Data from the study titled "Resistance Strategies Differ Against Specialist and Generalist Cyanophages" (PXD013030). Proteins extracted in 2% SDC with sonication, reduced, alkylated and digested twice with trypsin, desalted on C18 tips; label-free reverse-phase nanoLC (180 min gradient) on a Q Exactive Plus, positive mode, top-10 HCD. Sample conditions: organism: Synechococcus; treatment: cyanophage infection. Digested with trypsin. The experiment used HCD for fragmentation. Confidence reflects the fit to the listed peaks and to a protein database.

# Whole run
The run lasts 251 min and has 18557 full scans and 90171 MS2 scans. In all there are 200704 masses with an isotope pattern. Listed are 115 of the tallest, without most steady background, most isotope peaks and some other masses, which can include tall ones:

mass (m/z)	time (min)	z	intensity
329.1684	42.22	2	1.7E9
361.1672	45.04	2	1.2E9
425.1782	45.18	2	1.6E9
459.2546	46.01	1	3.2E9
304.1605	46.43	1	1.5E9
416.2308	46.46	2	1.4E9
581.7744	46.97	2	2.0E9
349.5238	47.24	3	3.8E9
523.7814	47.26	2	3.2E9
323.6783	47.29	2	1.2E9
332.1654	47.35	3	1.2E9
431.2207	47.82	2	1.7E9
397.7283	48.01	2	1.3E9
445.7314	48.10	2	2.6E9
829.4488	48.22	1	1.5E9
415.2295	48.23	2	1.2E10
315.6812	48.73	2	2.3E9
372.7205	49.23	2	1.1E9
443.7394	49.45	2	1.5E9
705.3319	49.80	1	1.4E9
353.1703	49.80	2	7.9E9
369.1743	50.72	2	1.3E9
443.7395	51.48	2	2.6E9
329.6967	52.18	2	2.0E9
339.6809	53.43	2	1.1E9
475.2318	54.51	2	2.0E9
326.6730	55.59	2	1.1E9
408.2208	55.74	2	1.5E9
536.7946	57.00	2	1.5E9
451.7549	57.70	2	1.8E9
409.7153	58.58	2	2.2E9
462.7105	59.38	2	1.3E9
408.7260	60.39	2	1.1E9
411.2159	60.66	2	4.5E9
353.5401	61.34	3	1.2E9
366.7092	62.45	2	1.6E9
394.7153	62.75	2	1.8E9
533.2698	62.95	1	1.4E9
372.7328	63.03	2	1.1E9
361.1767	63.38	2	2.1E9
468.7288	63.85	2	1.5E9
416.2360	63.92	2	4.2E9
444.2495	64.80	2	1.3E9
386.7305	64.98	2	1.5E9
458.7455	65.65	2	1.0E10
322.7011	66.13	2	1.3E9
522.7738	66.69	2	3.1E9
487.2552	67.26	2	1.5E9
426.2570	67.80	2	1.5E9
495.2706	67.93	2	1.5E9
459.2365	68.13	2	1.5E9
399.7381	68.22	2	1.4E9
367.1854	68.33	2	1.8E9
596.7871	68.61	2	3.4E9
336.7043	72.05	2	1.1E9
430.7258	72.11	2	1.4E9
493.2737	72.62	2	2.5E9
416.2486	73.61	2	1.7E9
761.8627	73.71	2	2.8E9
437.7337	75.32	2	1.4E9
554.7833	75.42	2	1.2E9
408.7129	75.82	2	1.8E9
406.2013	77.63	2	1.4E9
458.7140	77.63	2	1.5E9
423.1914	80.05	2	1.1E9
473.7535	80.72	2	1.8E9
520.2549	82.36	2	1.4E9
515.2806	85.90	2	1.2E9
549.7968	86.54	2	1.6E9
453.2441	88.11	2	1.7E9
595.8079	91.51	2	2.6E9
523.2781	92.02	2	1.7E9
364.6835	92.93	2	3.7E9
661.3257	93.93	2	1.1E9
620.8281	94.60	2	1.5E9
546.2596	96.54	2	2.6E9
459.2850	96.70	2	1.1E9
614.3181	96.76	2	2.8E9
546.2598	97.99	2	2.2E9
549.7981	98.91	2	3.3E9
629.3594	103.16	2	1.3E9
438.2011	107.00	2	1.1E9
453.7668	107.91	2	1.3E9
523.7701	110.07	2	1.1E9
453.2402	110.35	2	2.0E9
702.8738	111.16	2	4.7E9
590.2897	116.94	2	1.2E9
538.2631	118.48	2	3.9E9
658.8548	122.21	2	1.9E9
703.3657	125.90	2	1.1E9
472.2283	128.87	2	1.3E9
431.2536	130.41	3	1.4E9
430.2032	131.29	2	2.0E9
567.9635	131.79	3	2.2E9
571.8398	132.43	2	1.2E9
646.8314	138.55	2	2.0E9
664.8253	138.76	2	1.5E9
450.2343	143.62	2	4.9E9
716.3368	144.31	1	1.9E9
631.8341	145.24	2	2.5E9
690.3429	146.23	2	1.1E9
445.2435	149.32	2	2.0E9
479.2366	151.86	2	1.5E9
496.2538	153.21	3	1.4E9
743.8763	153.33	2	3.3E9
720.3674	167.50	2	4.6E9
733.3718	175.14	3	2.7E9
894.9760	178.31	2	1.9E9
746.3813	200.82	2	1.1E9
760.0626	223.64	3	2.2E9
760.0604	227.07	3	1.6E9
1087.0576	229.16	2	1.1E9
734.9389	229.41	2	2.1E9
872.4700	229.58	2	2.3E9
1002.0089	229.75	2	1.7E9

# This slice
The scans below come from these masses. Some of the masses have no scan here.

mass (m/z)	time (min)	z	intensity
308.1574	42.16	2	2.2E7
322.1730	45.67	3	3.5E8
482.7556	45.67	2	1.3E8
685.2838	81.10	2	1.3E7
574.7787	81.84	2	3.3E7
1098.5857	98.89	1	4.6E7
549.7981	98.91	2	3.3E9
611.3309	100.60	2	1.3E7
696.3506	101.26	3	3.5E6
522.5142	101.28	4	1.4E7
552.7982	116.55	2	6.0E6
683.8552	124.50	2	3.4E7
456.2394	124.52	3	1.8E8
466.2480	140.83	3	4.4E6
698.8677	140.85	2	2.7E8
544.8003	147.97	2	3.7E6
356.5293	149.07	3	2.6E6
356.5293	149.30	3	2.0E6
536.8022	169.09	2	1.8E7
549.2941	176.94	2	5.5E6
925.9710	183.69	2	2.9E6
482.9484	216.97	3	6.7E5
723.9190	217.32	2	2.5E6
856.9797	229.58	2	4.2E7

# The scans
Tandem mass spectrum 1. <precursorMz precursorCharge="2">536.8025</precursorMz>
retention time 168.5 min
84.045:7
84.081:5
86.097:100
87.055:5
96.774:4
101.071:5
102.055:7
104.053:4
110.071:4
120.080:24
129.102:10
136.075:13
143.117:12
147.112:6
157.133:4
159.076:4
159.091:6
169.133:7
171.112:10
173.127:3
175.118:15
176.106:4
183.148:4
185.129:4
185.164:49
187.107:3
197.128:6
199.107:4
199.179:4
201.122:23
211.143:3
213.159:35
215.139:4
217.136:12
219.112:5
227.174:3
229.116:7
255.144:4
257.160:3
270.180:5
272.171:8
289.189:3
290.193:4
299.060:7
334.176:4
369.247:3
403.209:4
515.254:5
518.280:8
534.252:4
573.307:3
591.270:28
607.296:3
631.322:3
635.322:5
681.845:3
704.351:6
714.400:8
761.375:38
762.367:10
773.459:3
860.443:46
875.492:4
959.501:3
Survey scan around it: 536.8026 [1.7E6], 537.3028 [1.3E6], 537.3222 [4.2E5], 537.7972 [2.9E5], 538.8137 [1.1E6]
Best match: LVVGLGMMPR 99%
Fragment ions: 86.097 is L/I immonium; 104.053 is M immonium; 143.117 is int GL-CO; 171.112 is int GL; 175.118 is y1; 185.164 is a2; 213.159 is b2; 255.144 is y2-NH3; 270.180 is int VGL; 272.171 is y2; 369.247 is b4; 403.209 is y3; 534.252 is y4; 591.270 is y5; 704.351 is y6; 761.375 is y7; 860.443 is y8; 959.501 is y9

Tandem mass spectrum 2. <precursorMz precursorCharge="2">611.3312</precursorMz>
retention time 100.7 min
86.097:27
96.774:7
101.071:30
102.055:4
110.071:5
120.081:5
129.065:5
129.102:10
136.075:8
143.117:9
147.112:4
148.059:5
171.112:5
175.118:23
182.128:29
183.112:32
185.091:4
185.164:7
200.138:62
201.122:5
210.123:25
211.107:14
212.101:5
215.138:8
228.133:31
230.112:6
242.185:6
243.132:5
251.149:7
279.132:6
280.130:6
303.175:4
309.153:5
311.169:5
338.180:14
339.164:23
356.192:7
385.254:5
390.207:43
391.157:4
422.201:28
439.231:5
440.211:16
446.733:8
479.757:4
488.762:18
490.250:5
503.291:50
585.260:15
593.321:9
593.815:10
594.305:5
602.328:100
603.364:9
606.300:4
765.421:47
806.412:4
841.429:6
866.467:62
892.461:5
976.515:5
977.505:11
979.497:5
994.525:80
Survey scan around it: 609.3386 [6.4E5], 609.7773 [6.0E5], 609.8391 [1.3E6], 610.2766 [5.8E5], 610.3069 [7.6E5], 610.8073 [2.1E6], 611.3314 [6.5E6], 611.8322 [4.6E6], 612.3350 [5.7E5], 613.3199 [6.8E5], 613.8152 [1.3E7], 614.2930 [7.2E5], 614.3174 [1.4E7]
Best match: QVQTYVISQR 99%
Fragment ions: 86.097 is L/I immonium; 101.071 is a1; 136.075 is Y immonium; 175.118 is y1; 183.112 is int IS-H2O; 200.138 is a2; 201.122 is int IS; 210.123 is b2-H2O; 211.107 is b2-NH3; 212.101 is int QT-H2O; 228.133 is b2; 230.112 is int QT; 303.175 is y2; 338.180 is b3-H2O; 339.164 is b3-NH3; 356.192 is b3; 390.207 is y3; 439.231 is b4-H2O; 440.211 is b4-NH3; 488.762 is y8-H2O 2+; 503.291 is y4; 602.328 is p-H2O 2+; 765.421 is y6; 866.467 is y7; 976.515 is y8-H2O; 977.505 is y8-NH3; 994.525 is y8

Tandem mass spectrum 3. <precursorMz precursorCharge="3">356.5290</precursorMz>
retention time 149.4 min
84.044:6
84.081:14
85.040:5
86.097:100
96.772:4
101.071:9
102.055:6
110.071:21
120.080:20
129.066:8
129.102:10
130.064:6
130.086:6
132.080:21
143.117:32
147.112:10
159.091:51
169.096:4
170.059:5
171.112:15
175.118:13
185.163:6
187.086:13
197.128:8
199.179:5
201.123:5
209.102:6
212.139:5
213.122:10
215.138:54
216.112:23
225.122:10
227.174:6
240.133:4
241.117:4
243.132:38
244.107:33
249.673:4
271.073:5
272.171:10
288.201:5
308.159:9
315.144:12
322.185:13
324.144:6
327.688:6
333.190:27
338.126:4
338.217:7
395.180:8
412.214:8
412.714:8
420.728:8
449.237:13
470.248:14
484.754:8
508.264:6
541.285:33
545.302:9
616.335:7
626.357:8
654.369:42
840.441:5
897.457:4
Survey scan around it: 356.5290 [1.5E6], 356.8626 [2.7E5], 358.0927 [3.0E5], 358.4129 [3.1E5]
Best match: VAGWLAHWK 99%
Fragment ions: 84.081 is K-NH3 immonium; 86.097 is L/I immonium; 101.071 is int AG-CO; 110.071 is H immonium; 129.066 is int AG; 129.102 is y1-H2O; 130.086 is y1-NH3; 143.117 is a2; 147.112 is y1; 159.091 is W immonium; 171.112 is b2; 209.102 is int AH; 216.112 is int GW-CO; 244.107 is int GW; 315.144 is int AGW; 322.185 is int LAH; 324.144 is int HW; 327.688 is y5 2+; 333.190 is y2; 395.180 is int AHW; 412.214 is y6-NH3 2+; 412.714 is y6-NH3 2+ 13C; 420.728 is y6 2+; 449.237 is y7 2+; 470.248 is y3; 484.754 is y8 2+; 508.264 is int WLAH; 541.285 is y4; 654.369 is y5; 840.441 is y6

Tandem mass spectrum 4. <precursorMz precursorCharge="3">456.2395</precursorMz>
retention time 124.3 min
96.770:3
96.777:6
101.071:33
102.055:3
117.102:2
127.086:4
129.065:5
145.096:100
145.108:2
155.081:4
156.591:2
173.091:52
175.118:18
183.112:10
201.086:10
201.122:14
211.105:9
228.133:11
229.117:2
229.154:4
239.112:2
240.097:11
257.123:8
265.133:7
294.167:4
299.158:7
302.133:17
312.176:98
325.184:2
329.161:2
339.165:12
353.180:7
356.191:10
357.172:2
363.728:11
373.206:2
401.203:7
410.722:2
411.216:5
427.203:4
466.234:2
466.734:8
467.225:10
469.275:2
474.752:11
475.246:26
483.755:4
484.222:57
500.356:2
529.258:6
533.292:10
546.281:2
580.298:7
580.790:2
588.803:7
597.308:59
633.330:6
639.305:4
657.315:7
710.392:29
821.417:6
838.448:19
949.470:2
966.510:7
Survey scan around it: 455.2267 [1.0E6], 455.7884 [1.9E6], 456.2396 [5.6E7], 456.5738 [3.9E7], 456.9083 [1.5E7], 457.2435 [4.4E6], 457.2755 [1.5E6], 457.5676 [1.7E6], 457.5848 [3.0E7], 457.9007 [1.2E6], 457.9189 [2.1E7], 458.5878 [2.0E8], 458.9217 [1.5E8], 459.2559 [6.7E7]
Best match: TAEVQQLLGDHR 99%
Fragment ions: 101.071 is Q immonium; 102.055 is E immonium; 145.096 is a2; 155.081 is b2-H2O; 156.591 is y2 2+; 173.091 is b2; 175.118 is y1; 201.086 is int AE; 201.122 is int EV-CO; 211.105 is int EV-H2O; 228.133 is int VQ; 229.117 is int EV; 257.123 is int QQ; 294.167 is y2-H2O; 299.158 is y5 2+; 302.133 is b3; 312.176 is y2; 339.165 is int EVQ-H2O; 356.191 is int VQQ; 357.172 is int EVQ; 373.206 is a4; 401.203 is b4; 410.722 is y7-H2O 2+; 411.216 is y7-NH3 2+; 427.203 is y3; 469.275 is int VQQL; 474.752 is y8-H2O 2+; 475.246 is y8-NH3 2+; 483.755 is y8 2+; 484.222 is y4; 529.258 is b5; 533.292 is y9 2+; 588.803 is y10-H2O 2+; 597.308 is y5; 633.330 is y11 2+; 639.305 is b6-H2O; 657.315 is b6; 710.392 is y6; 821.417 is y7-NH3; 838.448 is y7; 949.470 is y8-NH3; 966.510 is y8

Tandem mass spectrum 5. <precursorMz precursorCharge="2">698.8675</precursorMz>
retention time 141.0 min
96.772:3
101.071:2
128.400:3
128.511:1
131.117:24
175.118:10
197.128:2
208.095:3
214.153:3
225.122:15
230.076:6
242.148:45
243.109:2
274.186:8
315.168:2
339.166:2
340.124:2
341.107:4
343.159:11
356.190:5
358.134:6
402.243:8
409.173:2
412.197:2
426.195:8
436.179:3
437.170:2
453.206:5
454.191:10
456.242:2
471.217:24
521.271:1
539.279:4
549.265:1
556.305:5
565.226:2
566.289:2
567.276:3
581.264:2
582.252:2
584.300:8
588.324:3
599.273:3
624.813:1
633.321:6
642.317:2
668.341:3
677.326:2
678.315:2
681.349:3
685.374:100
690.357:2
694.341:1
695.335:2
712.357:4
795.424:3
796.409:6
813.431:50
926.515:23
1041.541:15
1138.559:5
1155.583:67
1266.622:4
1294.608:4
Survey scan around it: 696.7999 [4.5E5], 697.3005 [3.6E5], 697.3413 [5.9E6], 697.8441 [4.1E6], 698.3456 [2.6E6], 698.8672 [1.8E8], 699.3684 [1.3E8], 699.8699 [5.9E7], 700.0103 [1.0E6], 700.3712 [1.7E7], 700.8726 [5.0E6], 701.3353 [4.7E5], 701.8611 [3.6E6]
Best match: LQNDIQPWQVR 75%; or IQNDIQPWQVR 20%
These differ only by I and L, which have the same mass.
Fragment ions (top candidate): 101.071 is Q immonium; 175.118 is y1; 214.153 is a2; 225.122 is b2-NH3; 230.076 is int ND; 242.148 is b2; 243.109 is int QN; 274.186 is y2; 339.166 is b3-NH3; 343.159 is int NDI; 356.190 is b3; 358.134 is int QND; 402.243 is y3; 412.197 is int QPW; 453.206 is b4-H2O; 454.191 is b4-NH3; 471.217 is b4; 521.271 is y8 2+; 556.305 is a5; 566.289 is b5-H2O; 567.276 is b5-NH3; 584.300 is b5; 588.324 is y4; 633.321 is y10-H2O 2+; 668.341 is y5-NH3; 685.374 is y5; 690.357 is p-NH3 2+; 694.341 is b6-H2O; 695.335 is b6-NH3; 712.357 is b6; 796.409 is y6-NH3; 813.431 is y6; 926.515 is y7; 1041.541 is y8; 1138.559 is y9-NH3; 1155.583 is y9; 1266.622 is y10-NH3

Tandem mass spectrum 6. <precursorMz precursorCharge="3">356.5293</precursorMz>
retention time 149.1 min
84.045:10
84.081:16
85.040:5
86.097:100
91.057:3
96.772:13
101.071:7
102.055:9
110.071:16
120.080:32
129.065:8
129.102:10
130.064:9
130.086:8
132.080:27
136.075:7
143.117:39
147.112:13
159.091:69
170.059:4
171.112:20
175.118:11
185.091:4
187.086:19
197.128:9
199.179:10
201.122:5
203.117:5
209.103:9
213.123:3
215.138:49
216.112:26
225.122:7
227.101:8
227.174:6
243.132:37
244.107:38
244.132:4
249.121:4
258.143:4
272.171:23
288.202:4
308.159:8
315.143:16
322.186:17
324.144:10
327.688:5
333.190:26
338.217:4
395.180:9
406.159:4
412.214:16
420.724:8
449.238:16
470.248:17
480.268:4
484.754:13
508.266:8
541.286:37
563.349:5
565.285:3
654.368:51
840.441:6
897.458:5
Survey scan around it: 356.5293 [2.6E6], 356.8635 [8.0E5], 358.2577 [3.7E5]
Same precursor as scan 3 and at about the same time. The peaks in common include that scan's y3, y4, y5, y5 2+, y6, y6 2+, y7 2+ and y8 2+.
Best match: VAGWLAHWK 99%
Fragment ions: 84.081 is K-NH3 immonium; 86.097 is L/I immonium; 101.071 is int AG-CO; 110.071 is H immonium; 129.065 is int AG; 129.102 is y1-H2O; 130.086 is y1-NH3; 143.117 is a2; 147.112 is y1; 159.091 is W immonium; 171.112 is b2; 209.103 is int AH; 216.112 is int GW-CO; 244.107 is int GW; 315.143 is int AGW; 322.186 is int LAH; 324.144 is int HW; 327.688 is y5 2+; 333.190 is y2; 395.180 is int AHW; 412.214 is y6-NH3 2+; 420.724 is y6 2+; 449.238 is y7 2+; 470.248 is y3; 484.754 is y8 2+; 508.266 is int WLAH; 541.286 is y4; 654.368 is y5; 840.441 is y6

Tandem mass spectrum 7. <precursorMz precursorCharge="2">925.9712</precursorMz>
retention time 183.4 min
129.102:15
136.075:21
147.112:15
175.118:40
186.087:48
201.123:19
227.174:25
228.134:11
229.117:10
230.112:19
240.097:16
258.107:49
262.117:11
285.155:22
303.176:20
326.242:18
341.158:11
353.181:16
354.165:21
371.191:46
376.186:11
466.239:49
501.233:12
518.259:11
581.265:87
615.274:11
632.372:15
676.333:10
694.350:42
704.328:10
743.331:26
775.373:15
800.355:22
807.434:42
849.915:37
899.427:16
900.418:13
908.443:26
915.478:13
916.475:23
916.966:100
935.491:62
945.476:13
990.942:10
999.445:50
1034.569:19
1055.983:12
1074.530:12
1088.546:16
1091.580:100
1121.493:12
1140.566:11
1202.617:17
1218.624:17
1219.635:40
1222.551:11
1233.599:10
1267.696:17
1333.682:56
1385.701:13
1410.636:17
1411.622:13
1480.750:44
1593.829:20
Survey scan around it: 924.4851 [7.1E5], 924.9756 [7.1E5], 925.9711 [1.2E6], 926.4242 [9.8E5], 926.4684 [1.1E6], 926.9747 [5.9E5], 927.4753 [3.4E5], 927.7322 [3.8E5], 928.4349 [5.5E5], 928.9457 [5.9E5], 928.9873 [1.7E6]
Best match: M(+15.99)SKTPLTEAVAAADSQGR with an M+2 precursor 50%
Fragment ions: 175.118 is y1; 615.274 is y6-H2O; 704.328 is y7; 775.373 is y8; 945.476 is y10; 1074.530 is b10; 1385.701 is y14

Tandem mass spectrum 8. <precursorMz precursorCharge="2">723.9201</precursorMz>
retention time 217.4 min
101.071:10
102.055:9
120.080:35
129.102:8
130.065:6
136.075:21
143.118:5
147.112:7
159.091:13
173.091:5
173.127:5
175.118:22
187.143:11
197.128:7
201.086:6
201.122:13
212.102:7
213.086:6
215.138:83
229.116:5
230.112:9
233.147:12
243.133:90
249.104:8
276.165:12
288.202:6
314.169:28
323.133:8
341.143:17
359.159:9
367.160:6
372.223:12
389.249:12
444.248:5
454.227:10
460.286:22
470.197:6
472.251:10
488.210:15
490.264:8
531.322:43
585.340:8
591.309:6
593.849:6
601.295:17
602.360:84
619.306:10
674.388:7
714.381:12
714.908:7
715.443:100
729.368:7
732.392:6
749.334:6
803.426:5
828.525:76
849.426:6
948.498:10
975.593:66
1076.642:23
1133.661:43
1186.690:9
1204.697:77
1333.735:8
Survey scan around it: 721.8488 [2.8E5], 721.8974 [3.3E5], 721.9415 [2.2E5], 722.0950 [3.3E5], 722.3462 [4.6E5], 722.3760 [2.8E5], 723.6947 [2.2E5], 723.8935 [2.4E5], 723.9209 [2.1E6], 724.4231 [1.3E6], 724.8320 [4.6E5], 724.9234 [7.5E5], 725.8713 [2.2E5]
Best match: IEAGTFLIAAAITR 99%
Fragment ions: 102.055 is E immonium; 120.080 is F immonium; 173.091 is int EA-CO; 175.118 is y1; 201.086 is int EA; 212.102 is int AGT-H2O; 215.138 is a2; 230.112 is int AGT; 243.133 is b2; 276.165 is y2; 314.169 is b3; 372.223 is y3-NH3; 389.249 is y3; 454.227 is b5-H2O; 460.286 is y4; 531.322 is y5; 591.309 is a6; 593.849 is y12-H2O 2+; 601.295 is b6-H2O; 602.360 is y6; 619.306 is b6; 714.381 is b7-H2O; 714.908 is p-H2O 2+; 715.443 is y7; 732.392 is b7; 828.525 is y8; 975.593 is y9; 1076.642 is y10; 1133.661 is y11; 1186.690 is y12-H2O; 1204.697 is y12; 1333.735 is y13

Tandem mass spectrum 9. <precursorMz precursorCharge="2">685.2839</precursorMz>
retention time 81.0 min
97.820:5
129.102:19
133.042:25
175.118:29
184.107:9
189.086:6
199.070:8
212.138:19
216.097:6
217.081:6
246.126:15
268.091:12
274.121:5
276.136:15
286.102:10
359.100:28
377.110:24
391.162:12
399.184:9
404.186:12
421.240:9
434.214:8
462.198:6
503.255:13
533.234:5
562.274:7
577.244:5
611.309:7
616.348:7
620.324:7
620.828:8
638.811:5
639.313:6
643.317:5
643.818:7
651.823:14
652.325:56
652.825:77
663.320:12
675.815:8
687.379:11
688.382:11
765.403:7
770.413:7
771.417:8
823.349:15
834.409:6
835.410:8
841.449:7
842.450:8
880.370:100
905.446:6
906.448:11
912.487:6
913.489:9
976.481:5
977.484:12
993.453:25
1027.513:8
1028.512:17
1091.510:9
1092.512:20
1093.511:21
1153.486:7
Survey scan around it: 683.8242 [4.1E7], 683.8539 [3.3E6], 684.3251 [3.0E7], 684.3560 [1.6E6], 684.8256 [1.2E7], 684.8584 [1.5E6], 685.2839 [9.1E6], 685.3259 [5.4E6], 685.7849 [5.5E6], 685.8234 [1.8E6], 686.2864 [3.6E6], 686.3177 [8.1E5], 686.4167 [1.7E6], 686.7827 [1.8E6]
Best match: DTC(+57.02)IGC(+57.02)TQC(+57.02)VR 99%
Fragment ions: 133.042 is C(cam) immonium; 175.118 is y1; 189.086 is a2; 199.070 is b2-H2O; 217.081 is b2; 359.100 is b3-H2O; 377.110 is b3; 434.214 is y3; 562.274 is y4; 577.244 is y9 2+; 663.320 is y5; 823.349 is y6; 880.370 is y7; 993.453 is y8; 1153.486 is y9

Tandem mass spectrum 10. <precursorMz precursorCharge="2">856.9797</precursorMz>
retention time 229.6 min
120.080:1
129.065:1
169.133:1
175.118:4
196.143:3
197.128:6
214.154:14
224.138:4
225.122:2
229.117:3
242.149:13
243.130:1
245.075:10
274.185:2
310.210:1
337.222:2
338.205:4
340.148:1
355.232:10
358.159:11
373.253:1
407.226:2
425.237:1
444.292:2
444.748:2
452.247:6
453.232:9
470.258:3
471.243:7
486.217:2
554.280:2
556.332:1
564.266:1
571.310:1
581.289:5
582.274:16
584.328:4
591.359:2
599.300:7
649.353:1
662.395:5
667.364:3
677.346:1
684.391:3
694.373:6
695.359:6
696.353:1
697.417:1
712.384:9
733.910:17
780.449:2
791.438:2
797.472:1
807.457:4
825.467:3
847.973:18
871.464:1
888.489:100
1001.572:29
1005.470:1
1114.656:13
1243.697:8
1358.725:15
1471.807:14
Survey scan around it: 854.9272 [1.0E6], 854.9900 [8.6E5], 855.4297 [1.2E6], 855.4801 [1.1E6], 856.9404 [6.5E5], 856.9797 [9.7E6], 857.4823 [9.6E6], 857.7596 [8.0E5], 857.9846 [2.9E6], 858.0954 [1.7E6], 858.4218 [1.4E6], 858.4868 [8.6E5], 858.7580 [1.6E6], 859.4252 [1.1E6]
Best match: no confident match

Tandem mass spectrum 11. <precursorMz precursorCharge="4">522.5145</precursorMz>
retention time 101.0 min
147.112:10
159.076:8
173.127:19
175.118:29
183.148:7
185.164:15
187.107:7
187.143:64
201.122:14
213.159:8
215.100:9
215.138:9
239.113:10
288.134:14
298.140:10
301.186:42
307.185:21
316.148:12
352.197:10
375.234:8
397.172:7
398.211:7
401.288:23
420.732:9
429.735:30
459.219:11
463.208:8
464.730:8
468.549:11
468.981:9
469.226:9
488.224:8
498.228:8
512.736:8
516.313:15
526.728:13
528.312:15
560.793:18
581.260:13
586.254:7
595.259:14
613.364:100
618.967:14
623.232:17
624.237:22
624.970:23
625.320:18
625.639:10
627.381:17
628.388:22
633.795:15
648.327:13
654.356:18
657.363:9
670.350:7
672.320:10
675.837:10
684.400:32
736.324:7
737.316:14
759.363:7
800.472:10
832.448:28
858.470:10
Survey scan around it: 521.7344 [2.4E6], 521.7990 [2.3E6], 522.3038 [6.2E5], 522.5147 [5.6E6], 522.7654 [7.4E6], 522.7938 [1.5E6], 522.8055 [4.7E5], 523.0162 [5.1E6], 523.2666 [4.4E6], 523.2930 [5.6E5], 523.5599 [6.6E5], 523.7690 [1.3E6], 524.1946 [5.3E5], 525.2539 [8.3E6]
Best match: TIHTFHTEGAGGGHAPDIIR 99%
Fragment ions: 175.118 is y1; 187.143 is a2; 215.138 is b2; 239.113 is int HT; 307.185 is y5 2+; 352.197 is b3; 401.288 is y3; 468.549 is b14 3+; 468.981 is y18 4+; 512.736 is b9 2+; 516.313 is y4; 560.793 is y12 2+; 613.364 is y5; 624.970 is y18 3+; 625.320 is y13 2+; 633.795 is b13 2+; 675.837 is y14 2+; 684.400 is y6

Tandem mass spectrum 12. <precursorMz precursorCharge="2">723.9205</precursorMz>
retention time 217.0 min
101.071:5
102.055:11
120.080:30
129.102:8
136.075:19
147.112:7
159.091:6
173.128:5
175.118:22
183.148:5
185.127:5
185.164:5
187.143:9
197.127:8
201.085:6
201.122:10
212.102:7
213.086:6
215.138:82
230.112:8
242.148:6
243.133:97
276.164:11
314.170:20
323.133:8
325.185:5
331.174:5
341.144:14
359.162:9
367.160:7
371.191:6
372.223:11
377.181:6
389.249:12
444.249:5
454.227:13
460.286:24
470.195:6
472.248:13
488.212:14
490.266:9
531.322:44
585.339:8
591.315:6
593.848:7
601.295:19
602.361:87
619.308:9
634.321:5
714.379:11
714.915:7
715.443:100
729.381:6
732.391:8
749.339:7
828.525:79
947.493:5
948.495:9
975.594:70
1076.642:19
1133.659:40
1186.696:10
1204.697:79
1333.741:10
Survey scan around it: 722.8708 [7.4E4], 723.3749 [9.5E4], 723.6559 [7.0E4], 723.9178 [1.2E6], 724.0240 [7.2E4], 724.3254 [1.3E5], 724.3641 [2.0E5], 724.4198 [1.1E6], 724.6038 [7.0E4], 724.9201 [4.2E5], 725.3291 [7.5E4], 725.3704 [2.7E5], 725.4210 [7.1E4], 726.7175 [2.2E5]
The same precursor as scan 8 and at about the same time. Shared peaks include that scan's y6, y7, y8, y9, y10, y11, y12 and y13.
Best match: IEAGTFLIAAAITR 99%
Fragment ions: 102.055 is E immonium; 120.080 is F immonium; 175.118 is y1; 185.127 is int IA; 201.085 is int EA; 212.102 is int AGT-H2O; 215.138 is a2; 230.112 is int AGT; 243.133 is b2; 276.164 is y2; 314.170 is b3; 371.191 is b4; 372.223 is y3-NH3; 377.181 is int AGTF; 389.249 is y3; 454.227 is b5-H2O; 460.286 is y4; 531.322 is y5; 585.339 is y6-NH3; 591.315 is a6; 593.848 is y12-H2O 2+; 601.295 is b6-H2O; 602.361 is y6; 619.308 is b6; 714.379 is b7-H2O; 714.915 is p-H2O 2+; 715.443 is y7; 732.391 is b7; 828.525 is y8; 975.594 is y9; 1076.642 is y10; 1133.659 is y11; 1186.696 is y12-H2O; 1204.697 is y12; 1333.741 is y13

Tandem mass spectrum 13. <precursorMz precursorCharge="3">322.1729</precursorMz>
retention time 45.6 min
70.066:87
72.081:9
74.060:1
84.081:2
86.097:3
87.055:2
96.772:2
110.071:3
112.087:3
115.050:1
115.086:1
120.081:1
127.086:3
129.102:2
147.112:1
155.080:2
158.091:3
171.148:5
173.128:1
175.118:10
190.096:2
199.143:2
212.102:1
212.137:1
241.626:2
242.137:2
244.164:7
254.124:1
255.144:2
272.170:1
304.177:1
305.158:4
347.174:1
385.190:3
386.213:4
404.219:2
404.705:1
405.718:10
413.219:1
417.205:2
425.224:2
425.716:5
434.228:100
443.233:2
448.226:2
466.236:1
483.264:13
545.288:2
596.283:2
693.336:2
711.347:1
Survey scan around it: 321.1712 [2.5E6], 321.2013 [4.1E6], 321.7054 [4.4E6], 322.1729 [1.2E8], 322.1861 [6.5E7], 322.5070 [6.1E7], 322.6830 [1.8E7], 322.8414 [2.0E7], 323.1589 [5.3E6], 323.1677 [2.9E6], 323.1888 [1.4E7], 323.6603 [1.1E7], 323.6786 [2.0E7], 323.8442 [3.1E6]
Best match: PGGNRPGGPR 99%
Fragment ions: 70.066 is P immonium; 87.055 is N immonium; 112.087 is R-NH3 immonium; 115.050 is int GG; 127.086 is a2; 155.080 is b2; 158.091 is y1-NH3; 175.118 is y1; 212.102 is b3; 241.626 is b5 2+; 242.137 is y5 2+; 255.144 is y2-NH3; 272.170 is y2; 347.174 is b8 2+; 385.190 is int GGNR; 386.213 is y4; 405.718 is y8 2+; 425.224 is int GNRP; 425.716 is y9-NH3 2+; 434.228 is y9 2+; 466.236 is y5-NH3; 483.264 is y5; 693.336 is b8

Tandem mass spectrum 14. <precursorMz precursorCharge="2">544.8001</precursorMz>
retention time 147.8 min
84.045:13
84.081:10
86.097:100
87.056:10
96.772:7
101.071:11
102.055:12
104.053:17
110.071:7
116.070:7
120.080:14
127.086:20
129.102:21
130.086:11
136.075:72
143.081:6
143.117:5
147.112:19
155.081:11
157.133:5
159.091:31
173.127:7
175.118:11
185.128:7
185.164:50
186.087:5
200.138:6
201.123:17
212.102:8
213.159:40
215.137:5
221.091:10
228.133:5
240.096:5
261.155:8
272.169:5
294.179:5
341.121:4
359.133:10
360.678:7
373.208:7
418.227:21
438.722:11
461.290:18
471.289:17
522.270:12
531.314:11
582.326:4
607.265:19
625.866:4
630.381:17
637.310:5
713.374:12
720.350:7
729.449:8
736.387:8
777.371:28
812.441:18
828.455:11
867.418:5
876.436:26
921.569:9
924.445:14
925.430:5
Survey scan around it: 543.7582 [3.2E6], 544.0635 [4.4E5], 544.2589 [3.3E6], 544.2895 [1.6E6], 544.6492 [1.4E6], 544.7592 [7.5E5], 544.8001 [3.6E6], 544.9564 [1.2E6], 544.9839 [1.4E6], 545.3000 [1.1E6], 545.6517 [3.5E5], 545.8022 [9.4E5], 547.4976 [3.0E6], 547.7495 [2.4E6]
Compared with scan 1, the neutral mass is about 16.00 Da heavier. The peaks in common include that scan's b2, y1 and y2. Shifted by that mass: scan 1's y5 to 607.265, y6 to 720.350, y7 to 777.371, y8 to 876.436.
Best match: LVVGLGM(+15.99)MPR 50%; or LVVGLGMM(+15.99)PR 45%
These differ only in where the modification sits.
Fragment ions (top candidate): 86.097 is L/I immonium; 104.053 is M immonium; 175.118 is y1; 185.164 is a2; 213.159 is b2; 228.133 is int GLG; 272.169 is y2; 360.678 is y6 2+; 438.722 is y8 2+; 607.265 is y5; 713.374 is y7-CH4SO; 720.350 is y6; 777.371 is y7; 812.441 is y8-CH4SO; 876.436 is y8

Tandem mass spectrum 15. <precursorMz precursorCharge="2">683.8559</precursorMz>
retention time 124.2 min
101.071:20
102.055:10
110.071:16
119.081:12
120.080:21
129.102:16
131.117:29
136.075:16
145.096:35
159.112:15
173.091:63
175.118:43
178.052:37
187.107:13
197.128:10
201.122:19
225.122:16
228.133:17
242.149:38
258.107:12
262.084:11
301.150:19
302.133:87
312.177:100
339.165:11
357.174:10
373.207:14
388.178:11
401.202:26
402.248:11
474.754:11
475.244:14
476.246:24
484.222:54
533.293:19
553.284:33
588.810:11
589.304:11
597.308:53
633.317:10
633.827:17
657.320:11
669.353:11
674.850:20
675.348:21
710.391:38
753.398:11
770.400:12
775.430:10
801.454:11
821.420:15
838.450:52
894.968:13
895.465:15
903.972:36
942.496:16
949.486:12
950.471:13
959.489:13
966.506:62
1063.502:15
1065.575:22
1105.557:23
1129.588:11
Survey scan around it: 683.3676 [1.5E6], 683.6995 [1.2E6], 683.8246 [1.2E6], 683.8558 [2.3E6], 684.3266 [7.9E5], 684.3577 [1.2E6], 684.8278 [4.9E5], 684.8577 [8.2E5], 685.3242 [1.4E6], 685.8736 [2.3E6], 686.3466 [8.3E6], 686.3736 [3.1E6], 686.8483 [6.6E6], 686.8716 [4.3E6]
The same neutral mass as scan 4, in a different charge state and at about the same time. The peaks in common include scan 4's y1, y2, y4, y5, y6, y7, y8 and y9 2+.
Best match: TAEVQQLLGDHR 99%
Fragment ions: 101.071 is Q immonium; 102.055 is E immonium; 110.071 is H immonium; 145.096 is a2; 173.091 is b2; 175.118 is y1; 228.133 is int VQ; 242.149 is int QL; 302.133 is b3; 312.177 is y2; 339.165 is int EVQ-H2O; 357.174 is int EVQ; 373.207 is a4; 401.202 is b4; 474.754 is y8-H2O 2+; 475.244 is y8-NH3 2+; 484.222 is y4; 533.293 is y9 2+; 588.810 is y10-H2O 2+; 589.304 is y10-NH3 2+; 597.308 is y5; 657.320 is b6; 674.850 is p-H2O 2+; 675.348 is p-H2O 2+ 13C; 710.391 is y6; 770.400 is b7; 821.420 is y7-NH3; 838.450 is y7; 949.486 is y8-NH3; 966.506 is y8; 1065.575 is y9

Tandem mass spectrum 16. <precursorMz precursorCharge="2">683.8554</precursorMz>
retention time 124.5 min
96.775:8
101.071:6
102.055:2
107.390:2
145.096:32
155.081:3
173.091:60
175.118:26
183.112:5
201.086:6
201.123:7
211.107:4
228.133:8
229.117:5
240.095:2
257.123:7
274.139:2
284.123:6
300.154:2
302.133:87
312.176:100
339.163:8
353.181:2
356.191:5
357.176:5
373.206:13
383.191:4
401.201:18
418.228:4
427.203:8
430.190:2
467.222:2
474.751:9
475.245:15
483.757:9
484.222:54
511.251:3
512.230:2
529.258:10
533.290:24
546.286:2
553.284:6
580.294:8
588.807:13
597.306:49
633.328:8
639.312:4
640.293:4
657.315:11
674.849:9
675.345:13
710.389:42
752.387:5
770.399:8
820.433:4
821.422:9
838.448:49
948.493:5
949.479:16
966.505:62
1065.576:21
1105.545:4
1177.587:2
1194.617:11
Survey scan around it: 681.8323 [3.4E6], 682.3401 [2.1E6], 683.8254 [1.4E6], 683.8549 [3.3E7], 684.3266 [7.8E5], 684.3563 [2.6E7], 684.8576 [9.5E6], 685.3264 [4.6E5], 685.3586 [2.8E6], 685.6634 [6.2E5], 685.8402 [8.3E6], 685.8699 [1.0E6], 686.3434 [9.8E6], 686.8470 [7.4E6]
The same neutral mass as scan 4, in a different charge state and at about the same time. Recurring here: that scan's y4, y5, y6, y7, y8, y8 2+, y9 2+ and y11 2+.
Best match: TAEVQQLLGDHR 99%
Fragment ions: 101.071 is Q immonium; 102.055 is E immonium; 145.096 is a2; 155.081 is b2-H2O; 173.091 is b2; 175.118 is y1; 201.086 is int AE; 201.123 is int EV-CO; 211.107 is int EV-H2O; 228.133 is int VQ; 229.117 is int EV; 257.123 is int QQ; 274.139 is a3; 284.123 is b3-H2O; 300.154 is int AEV; 302.133 is b3; 312.176 is y2; 339.163 is int EVQ-H2O; 356.191 is int VQQ; 357.176 is int EVQ; 373.206 is a4; 383.191 is b4-H2O; 401.201 is b4; 427.203 is y3; 474.751 is y8-H2O 2+; 475.245 is y8-NH3 2+; 483.757 is y8 2+; 484.222 is y4; 511.251 is b5-H2O; 512.230 is b5-NH3; 529.258 is b5; 533.290 is y9 2+; 588.807 is y10-H2O 2+; 597.306 is y5; 633.328 is y11 2+; 639.312 is b6-H2O; 640.293 is b6-NH3; 657.315 is b6; 674.849 is p-H2O 2+; 675.345 is p-NH3 2+; 710.389 is y6; 752.387 is b7-H2O; 770.399 is b7; 820.433 is y7-H2O; 821.422 is y7-NH3; 838.448 is y7; 948.493 is y8-H2O; 949.479 is y8-NH3; 966.505 is y8; 1065.576 is y9; 1177.587 is y10-NH3; 1194.617 is y10

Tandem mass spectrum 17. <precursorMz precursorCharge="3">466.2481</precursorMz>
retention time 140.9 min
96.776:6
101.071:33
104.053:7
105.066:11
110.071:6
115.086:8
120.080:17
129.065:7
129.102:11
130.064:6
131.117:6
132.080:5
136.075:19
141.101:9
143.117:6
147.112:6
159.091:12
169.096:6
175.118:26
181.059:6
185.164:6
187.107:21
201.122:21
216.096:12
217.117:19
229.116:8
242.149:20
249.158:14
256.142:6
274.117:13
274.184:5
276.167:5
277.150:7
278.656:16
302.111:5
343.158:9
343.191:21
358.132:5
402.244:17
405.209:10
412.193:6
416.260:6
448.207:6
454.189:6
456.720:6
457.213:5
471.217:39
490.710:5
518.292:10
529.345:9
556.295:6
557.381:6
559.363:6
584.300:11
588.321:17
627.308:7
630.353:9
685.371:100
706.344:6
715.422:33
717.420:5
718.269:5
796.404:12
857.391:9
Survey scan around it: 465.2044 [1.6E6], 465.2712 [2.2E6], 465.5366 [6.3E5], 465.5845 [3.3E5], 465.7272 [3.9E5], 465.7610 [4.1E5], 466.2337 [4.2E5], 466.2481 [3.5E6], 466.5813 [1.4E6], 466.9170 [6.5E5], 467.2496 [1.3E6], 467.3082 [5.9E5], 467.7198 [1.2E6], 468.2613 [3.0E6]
Best match: LQNDIQPWQVR 75%; or IQNDIQPWQVR 20%
These differ only by I and L, which have the same mass.
Fragment ions (top candidate): 101.071 is Q immonium; 159.091 is W immonium; 175.118 is y1; 242.149 is b2; 274.184 is y2; 343.158 is int NDI; 343.191 is y5 2+; 358.132 is int QND; 402.244 is y3; 412.193 is int QPW; 454.189 is b4-NH3; 471.217 is b4; 584.300 is b5; 588.321 is y4; 685.371 is y5; 796.404 is y6-NH3

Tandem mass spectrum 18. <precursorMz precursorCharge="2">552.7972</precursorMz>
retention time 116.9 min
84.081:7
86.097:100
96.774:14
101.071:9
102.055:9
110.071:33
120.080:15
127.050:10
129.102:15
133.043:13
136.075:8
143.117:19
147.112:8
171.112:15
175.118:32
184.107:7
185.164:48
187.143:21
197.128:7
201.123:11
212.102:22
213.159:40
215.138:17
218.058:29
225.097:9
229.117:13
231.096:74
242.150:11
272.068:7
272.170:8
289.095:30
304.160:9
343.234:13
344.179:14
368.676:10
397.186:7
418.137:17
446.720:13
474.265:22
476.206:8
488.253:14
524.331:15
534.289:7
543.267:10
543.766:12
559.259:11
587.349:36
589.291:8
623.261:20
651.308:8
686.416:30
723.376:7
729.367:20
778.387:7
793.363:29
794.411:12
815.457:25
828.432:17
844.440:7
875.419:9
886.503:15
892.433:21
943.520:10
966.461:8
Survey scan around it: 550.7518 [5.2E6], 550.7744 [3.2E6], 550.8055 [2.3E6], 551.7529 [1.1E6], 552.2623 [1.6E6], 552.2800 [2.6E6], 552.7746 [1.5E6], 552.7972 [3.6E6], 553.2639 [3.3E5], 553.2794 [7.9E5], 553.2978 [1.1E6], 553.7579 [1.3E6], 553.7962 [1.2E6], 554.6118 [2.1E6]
Relative to scan 1, the neutral mass is about 31.99 Da heavier. Shared peaks include that scan's b2, y1 and y2. Shifted by that mass: that scan's y5 to 623.261, y7 to 793.363, y8 to 892.433.
Best match: LVVGLGM(+15.99)M(+15.99)PR 99%
Fragment ions: 86.097 is L/I immonium; 175.118 is y1; 185.164 is a2; 213.159 is b2; 272.170 is y2; 368.676 is y6 2+; 397.186 is y7 2+; 446.720 is y8 2+; 559.259 is y5-CH4SO; 623.261 is y5; 729.367 is y7-CH4SO; 793.363 is y7; 828.432 is y8-CH4SO; 892.433 is y8

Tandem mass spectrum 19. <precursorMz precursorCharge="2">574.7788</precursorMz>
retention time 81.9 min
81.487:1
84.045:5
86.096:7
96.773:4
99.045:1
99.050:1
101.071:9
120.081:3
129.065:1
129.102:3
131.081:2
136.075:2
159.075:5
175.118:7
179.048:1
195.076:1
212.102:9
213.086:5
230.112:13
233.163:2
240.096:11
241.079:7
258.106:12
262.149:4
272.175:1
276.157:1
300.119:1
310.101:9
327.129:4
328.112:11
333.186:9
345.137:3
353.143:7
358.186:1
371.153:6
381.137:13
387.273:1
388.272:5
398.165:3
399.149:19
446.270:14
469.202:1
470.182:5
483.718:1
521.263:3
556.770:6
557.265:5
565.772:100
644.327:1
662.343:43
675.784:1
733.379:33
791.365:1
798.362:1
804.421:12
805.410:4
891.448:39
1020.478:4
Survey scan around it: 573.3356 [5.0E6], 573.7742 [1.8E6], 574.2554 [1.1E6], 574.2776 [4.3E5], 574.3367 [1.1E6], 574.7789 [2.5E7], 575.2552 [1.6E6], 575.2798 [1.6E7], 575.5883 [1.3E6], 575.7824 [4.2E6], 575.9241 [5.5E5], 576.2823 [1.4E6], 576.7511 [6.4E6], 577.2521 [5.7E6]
Best match: QESAASELASR 99%
Fragment ions: 84.045 is E-H2O immonium; 86.096 is L/I immonium; 101.071 is a1; 131.081 is int SA-CO; 159.075 is int SA; 175.118 is y1; 230.112 is a2; 240.096 is b2-H2O; 241.079 is b2-NH3; 258.106 is b2; 262.149 is y2; 327.129 is b3-H2O; 328.112 is b3-NH3; 333.186 is y3; 345.137 is b3; 358.186 is y7-H2O 2+; 398.165 is b4-H2O; 399.149 is b4-NH3; 446.270 is y4; 469.202 is b5-H2O; 470.182 is b5-NH3; 565.772 is p-H2O 2+; 644.327 is y6-H2O; 662.343 is y6; 733.379 is y7; 798.362 is b8-H2O; 804.421 is y8; 891.448 is y9

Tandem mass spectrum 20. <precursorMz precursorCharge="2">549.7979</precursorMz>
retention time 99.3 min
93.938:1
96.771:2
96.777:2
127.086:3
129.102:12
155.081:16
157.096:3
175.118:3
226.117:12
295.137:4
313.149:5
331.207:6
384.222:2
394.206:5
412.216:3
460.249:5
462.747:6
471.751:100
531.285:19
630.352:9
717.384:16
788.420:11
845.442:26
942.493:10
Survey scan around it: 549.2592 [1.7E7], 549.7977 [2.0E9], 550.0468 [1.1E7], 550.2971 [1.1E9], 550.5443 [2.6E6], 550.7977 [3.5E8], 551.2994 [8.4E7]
Best match: GVPGASVAEGVR 99%
Fragment ions: 127.086 is int PG-CO; 129.102 is a2; 155.081 is int PG; 157.096 is b2; 175.118 is y1; 226.117 is int PGA; 313.149 is int PGAS; 331.207 is y3; 412.216 is int PGASV; 460.249 is y4; 462.747 is y10-H2O 2+; 471.751 is y10 2+; 531.285 is y5; 630.352 is y6; 717.384 is y7; 788.420 is y8; 845.442 is y9; 942.493 is y10

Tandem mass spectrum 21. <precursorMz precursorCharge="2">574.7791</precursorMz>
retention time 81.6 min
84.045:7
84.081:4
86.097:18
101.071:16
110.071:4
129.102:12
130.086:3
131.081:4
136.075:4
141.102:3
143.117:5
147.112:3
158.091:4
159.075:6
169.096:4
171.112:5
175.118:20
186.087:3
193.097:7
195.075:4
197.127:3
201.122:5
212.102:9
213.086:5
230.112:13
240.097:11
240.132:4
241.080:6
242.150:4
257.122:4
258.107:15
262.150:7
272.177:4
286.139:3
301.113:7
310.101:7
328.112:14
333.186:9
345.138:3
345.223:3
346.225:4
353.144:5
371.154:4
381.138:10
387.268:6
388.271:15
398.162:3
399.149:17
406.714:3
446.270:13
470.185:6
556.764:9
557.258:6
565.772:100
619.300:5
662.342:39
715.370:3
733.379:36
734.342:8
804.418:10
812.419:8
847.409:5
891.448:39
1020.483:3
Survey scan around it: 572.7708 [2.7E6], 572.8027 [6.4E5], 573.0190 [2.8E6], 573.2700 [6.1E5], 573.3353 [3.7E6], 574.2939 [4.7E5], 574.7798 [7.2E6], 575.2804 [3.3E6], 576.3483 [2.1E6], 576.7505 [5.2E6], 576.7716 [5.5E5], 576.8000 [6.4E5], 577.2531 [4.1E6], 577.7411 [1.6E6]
The same precursor as scan 19 and at about the same time. Shared peaks include scan 19's y1, y2, y3, y4, y6, y7, y8 and y9.
Best match: QESAASELASR 99%
Fragment ions: 84.045 is E-H2O immonium; 86.097 is L/I immonium; 101.071 is a1; 131.081 is int SA-CO; 158.091 is y1-NH3; 159.075 is int SA; 175.118 is y1; 230.112 is a2; 240.097 is b2-H2O; 241.080 is b2-NH3; 258.107 is b2; 262.150 is y2; 328.112 is b3-NH3; 333.186 is y3; 345.138 is b3; 398.162 is b4-H2O; 399.149 is b4-NH3; 446.270 is y4; 470.185 is b5-NH3; 565.772 is p-H2O 2+; 662.342 is y6; 715.370 is y7-H2O; 733.379 is y7; 804.418 is y8; 891.448 is y9; 1020.483 is y10

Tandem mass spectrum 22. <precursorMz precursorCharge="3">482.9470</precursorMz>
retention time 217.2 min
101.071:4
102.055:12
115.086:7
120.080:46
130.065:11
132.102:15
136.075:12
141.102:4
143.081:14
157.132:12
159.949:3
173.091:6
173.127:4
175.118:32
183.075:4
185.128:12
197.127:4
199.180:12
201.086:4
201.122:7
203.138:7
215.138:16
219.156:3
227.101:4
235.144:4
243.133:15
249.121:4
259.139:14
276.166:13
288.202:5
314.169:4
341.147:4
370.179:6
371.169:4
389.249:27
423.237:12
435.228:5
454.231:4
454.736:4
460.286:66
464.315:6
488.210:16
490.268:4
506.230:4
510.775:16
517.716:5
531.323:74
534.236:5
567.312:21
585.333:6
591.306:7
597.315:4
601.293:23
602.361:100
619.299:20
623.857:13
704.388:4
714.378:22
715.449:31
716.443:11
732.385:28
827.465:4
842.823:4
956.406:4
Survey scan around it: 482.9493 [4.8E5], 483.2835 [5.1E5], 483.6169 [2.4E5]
The same neutral mass as scan 8, in a different charge state and at about the same time. Recurring here: that scan's b7, y1, y2, y3, y4, y5, y6 and y7.
Best match: IEAGTFLIAAAITR 99%
Fragment ions: 102.055 is E immonium; 115.086 is int AA-CO; 120.080 is F immonium; 143.081 is int AA; 157.132 is int IA-CO; 173.091 is int EA-CO; 175.118 is y1; 183.075 is int EA-H2O; 185.128 is int IA; 201.086 is int EA; 215.138 is a2; 243.133 is b2; 249.121 is int TF; 259.139 is y2-NH3; 276.166 is y2; 314.169 is b3; 389.249 is y3; 454.231 is b5-H2O; 460.286 is y4; 531.323 is y5; 585.333 is y6-NH3; 601.293 is b6-H2O; 602.361 is y6; 714.378 is b7-H2O; 715.449 is y7; 732.385 is b7; 827.465 is b8-H2O

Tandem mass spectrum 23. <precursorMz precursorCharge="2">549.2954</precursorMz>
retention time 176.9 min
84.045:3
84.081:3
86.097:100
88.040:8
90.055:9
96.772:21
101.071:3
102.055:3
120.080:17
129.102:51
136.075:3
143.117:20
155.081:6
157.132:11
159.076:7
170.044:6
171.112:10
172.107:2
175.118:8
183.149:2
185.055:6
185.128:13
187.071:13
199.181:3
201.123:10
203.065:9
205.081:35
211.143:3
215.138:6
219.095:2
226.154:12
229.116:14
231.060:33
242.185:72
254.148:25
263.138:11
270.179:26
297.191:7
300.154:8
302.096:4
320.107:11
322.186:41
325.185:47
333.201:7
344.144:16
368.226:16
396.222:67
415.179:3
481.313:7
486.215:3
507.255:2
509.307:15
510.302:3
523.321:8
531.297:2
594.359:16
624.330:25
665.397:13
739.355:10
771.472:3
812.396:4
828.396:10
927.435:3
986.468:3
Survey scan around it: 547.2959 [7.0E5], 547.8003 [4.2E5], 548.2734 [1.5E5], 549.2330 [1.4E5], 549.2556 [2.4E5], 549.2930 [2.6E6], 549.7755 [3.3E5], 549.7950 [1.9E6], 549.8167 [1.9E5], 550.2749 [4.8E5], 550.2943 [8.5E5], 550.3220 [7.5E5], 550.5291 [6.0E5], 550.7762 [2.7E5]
Best match: (+57.02)-VLPGVAALDDA 65%
Fragment ions: 86.097 is L/I immonium; 88.040 is D immonium; 90.055 is y1; 129.102 is a1; 187.071 is y2-H2O; 205.081 is y2; 242.185 is a2; 254.148 is int PGV; 270.179 is b2; 300.154 is int ALD; 302.096 is y3-H2O; 320.107 is y3; 325.185 is int PGVA; 344.144 is int LDD; 396.222 is int PGVAA; 415.179 is y4-H2O; 486.215 is y5-H2O; 509.307 is int PGVAAL; 523.321 is b5; 594.359 is b6; 665.397 is b7; 828.396 is y9

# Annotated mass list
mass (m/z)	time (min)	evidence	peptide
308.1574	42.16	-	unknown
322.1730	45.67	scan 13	PGGNRPGGPR
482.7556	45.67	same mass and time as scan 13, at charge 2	PGGNRPGGPR
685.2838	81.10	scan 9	DTC(+57.02)IGC(+57.02)TQC(+57.02)VR
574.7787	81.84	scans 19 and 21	QESAASELASR
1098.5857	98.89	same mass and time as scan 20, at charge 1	GVPGASVAEGVR
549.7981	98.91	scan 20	GVPGASVAEGVR
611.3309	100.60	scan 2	QVQTYVISQR
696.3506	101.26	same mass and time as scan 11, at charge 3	TIHTFHTEGAGGGHAPDIIR
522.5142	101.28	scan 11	TIHTFHTEGAGGGHAPDIIR
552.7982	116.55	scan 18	LVVGLGM(+15.99)M(+15.99)PR
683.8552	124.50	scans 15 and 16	TAEVQQLLGDHR
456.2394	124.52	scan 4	TAEVQQLLGDHR
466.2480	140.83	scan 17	LQNDIQPWQVR (I or L uncertain)
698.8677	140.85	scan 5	LQNDIQPWQVR (I or L uncertain)
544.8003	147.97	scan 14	LVVGLGM(+15.99)MPR (site uncertain)
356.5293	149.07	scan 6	VAGWLAHWK
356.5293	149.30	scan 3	VAGWLAHWK
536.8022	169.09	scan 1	LVVGLGMMPR
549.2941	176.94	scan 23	(+57.02)-VLPGVAALDDA (uncertain)
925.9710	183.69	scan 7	M(+15.99)SKTPLTEAVAAADSQGR with an M+2 precursor (uncertain)
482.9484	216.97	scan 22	IEAGTFLIAAAITR
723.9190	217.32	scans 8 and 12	IEAGTFLIAAAITR
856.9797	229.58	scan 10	unknown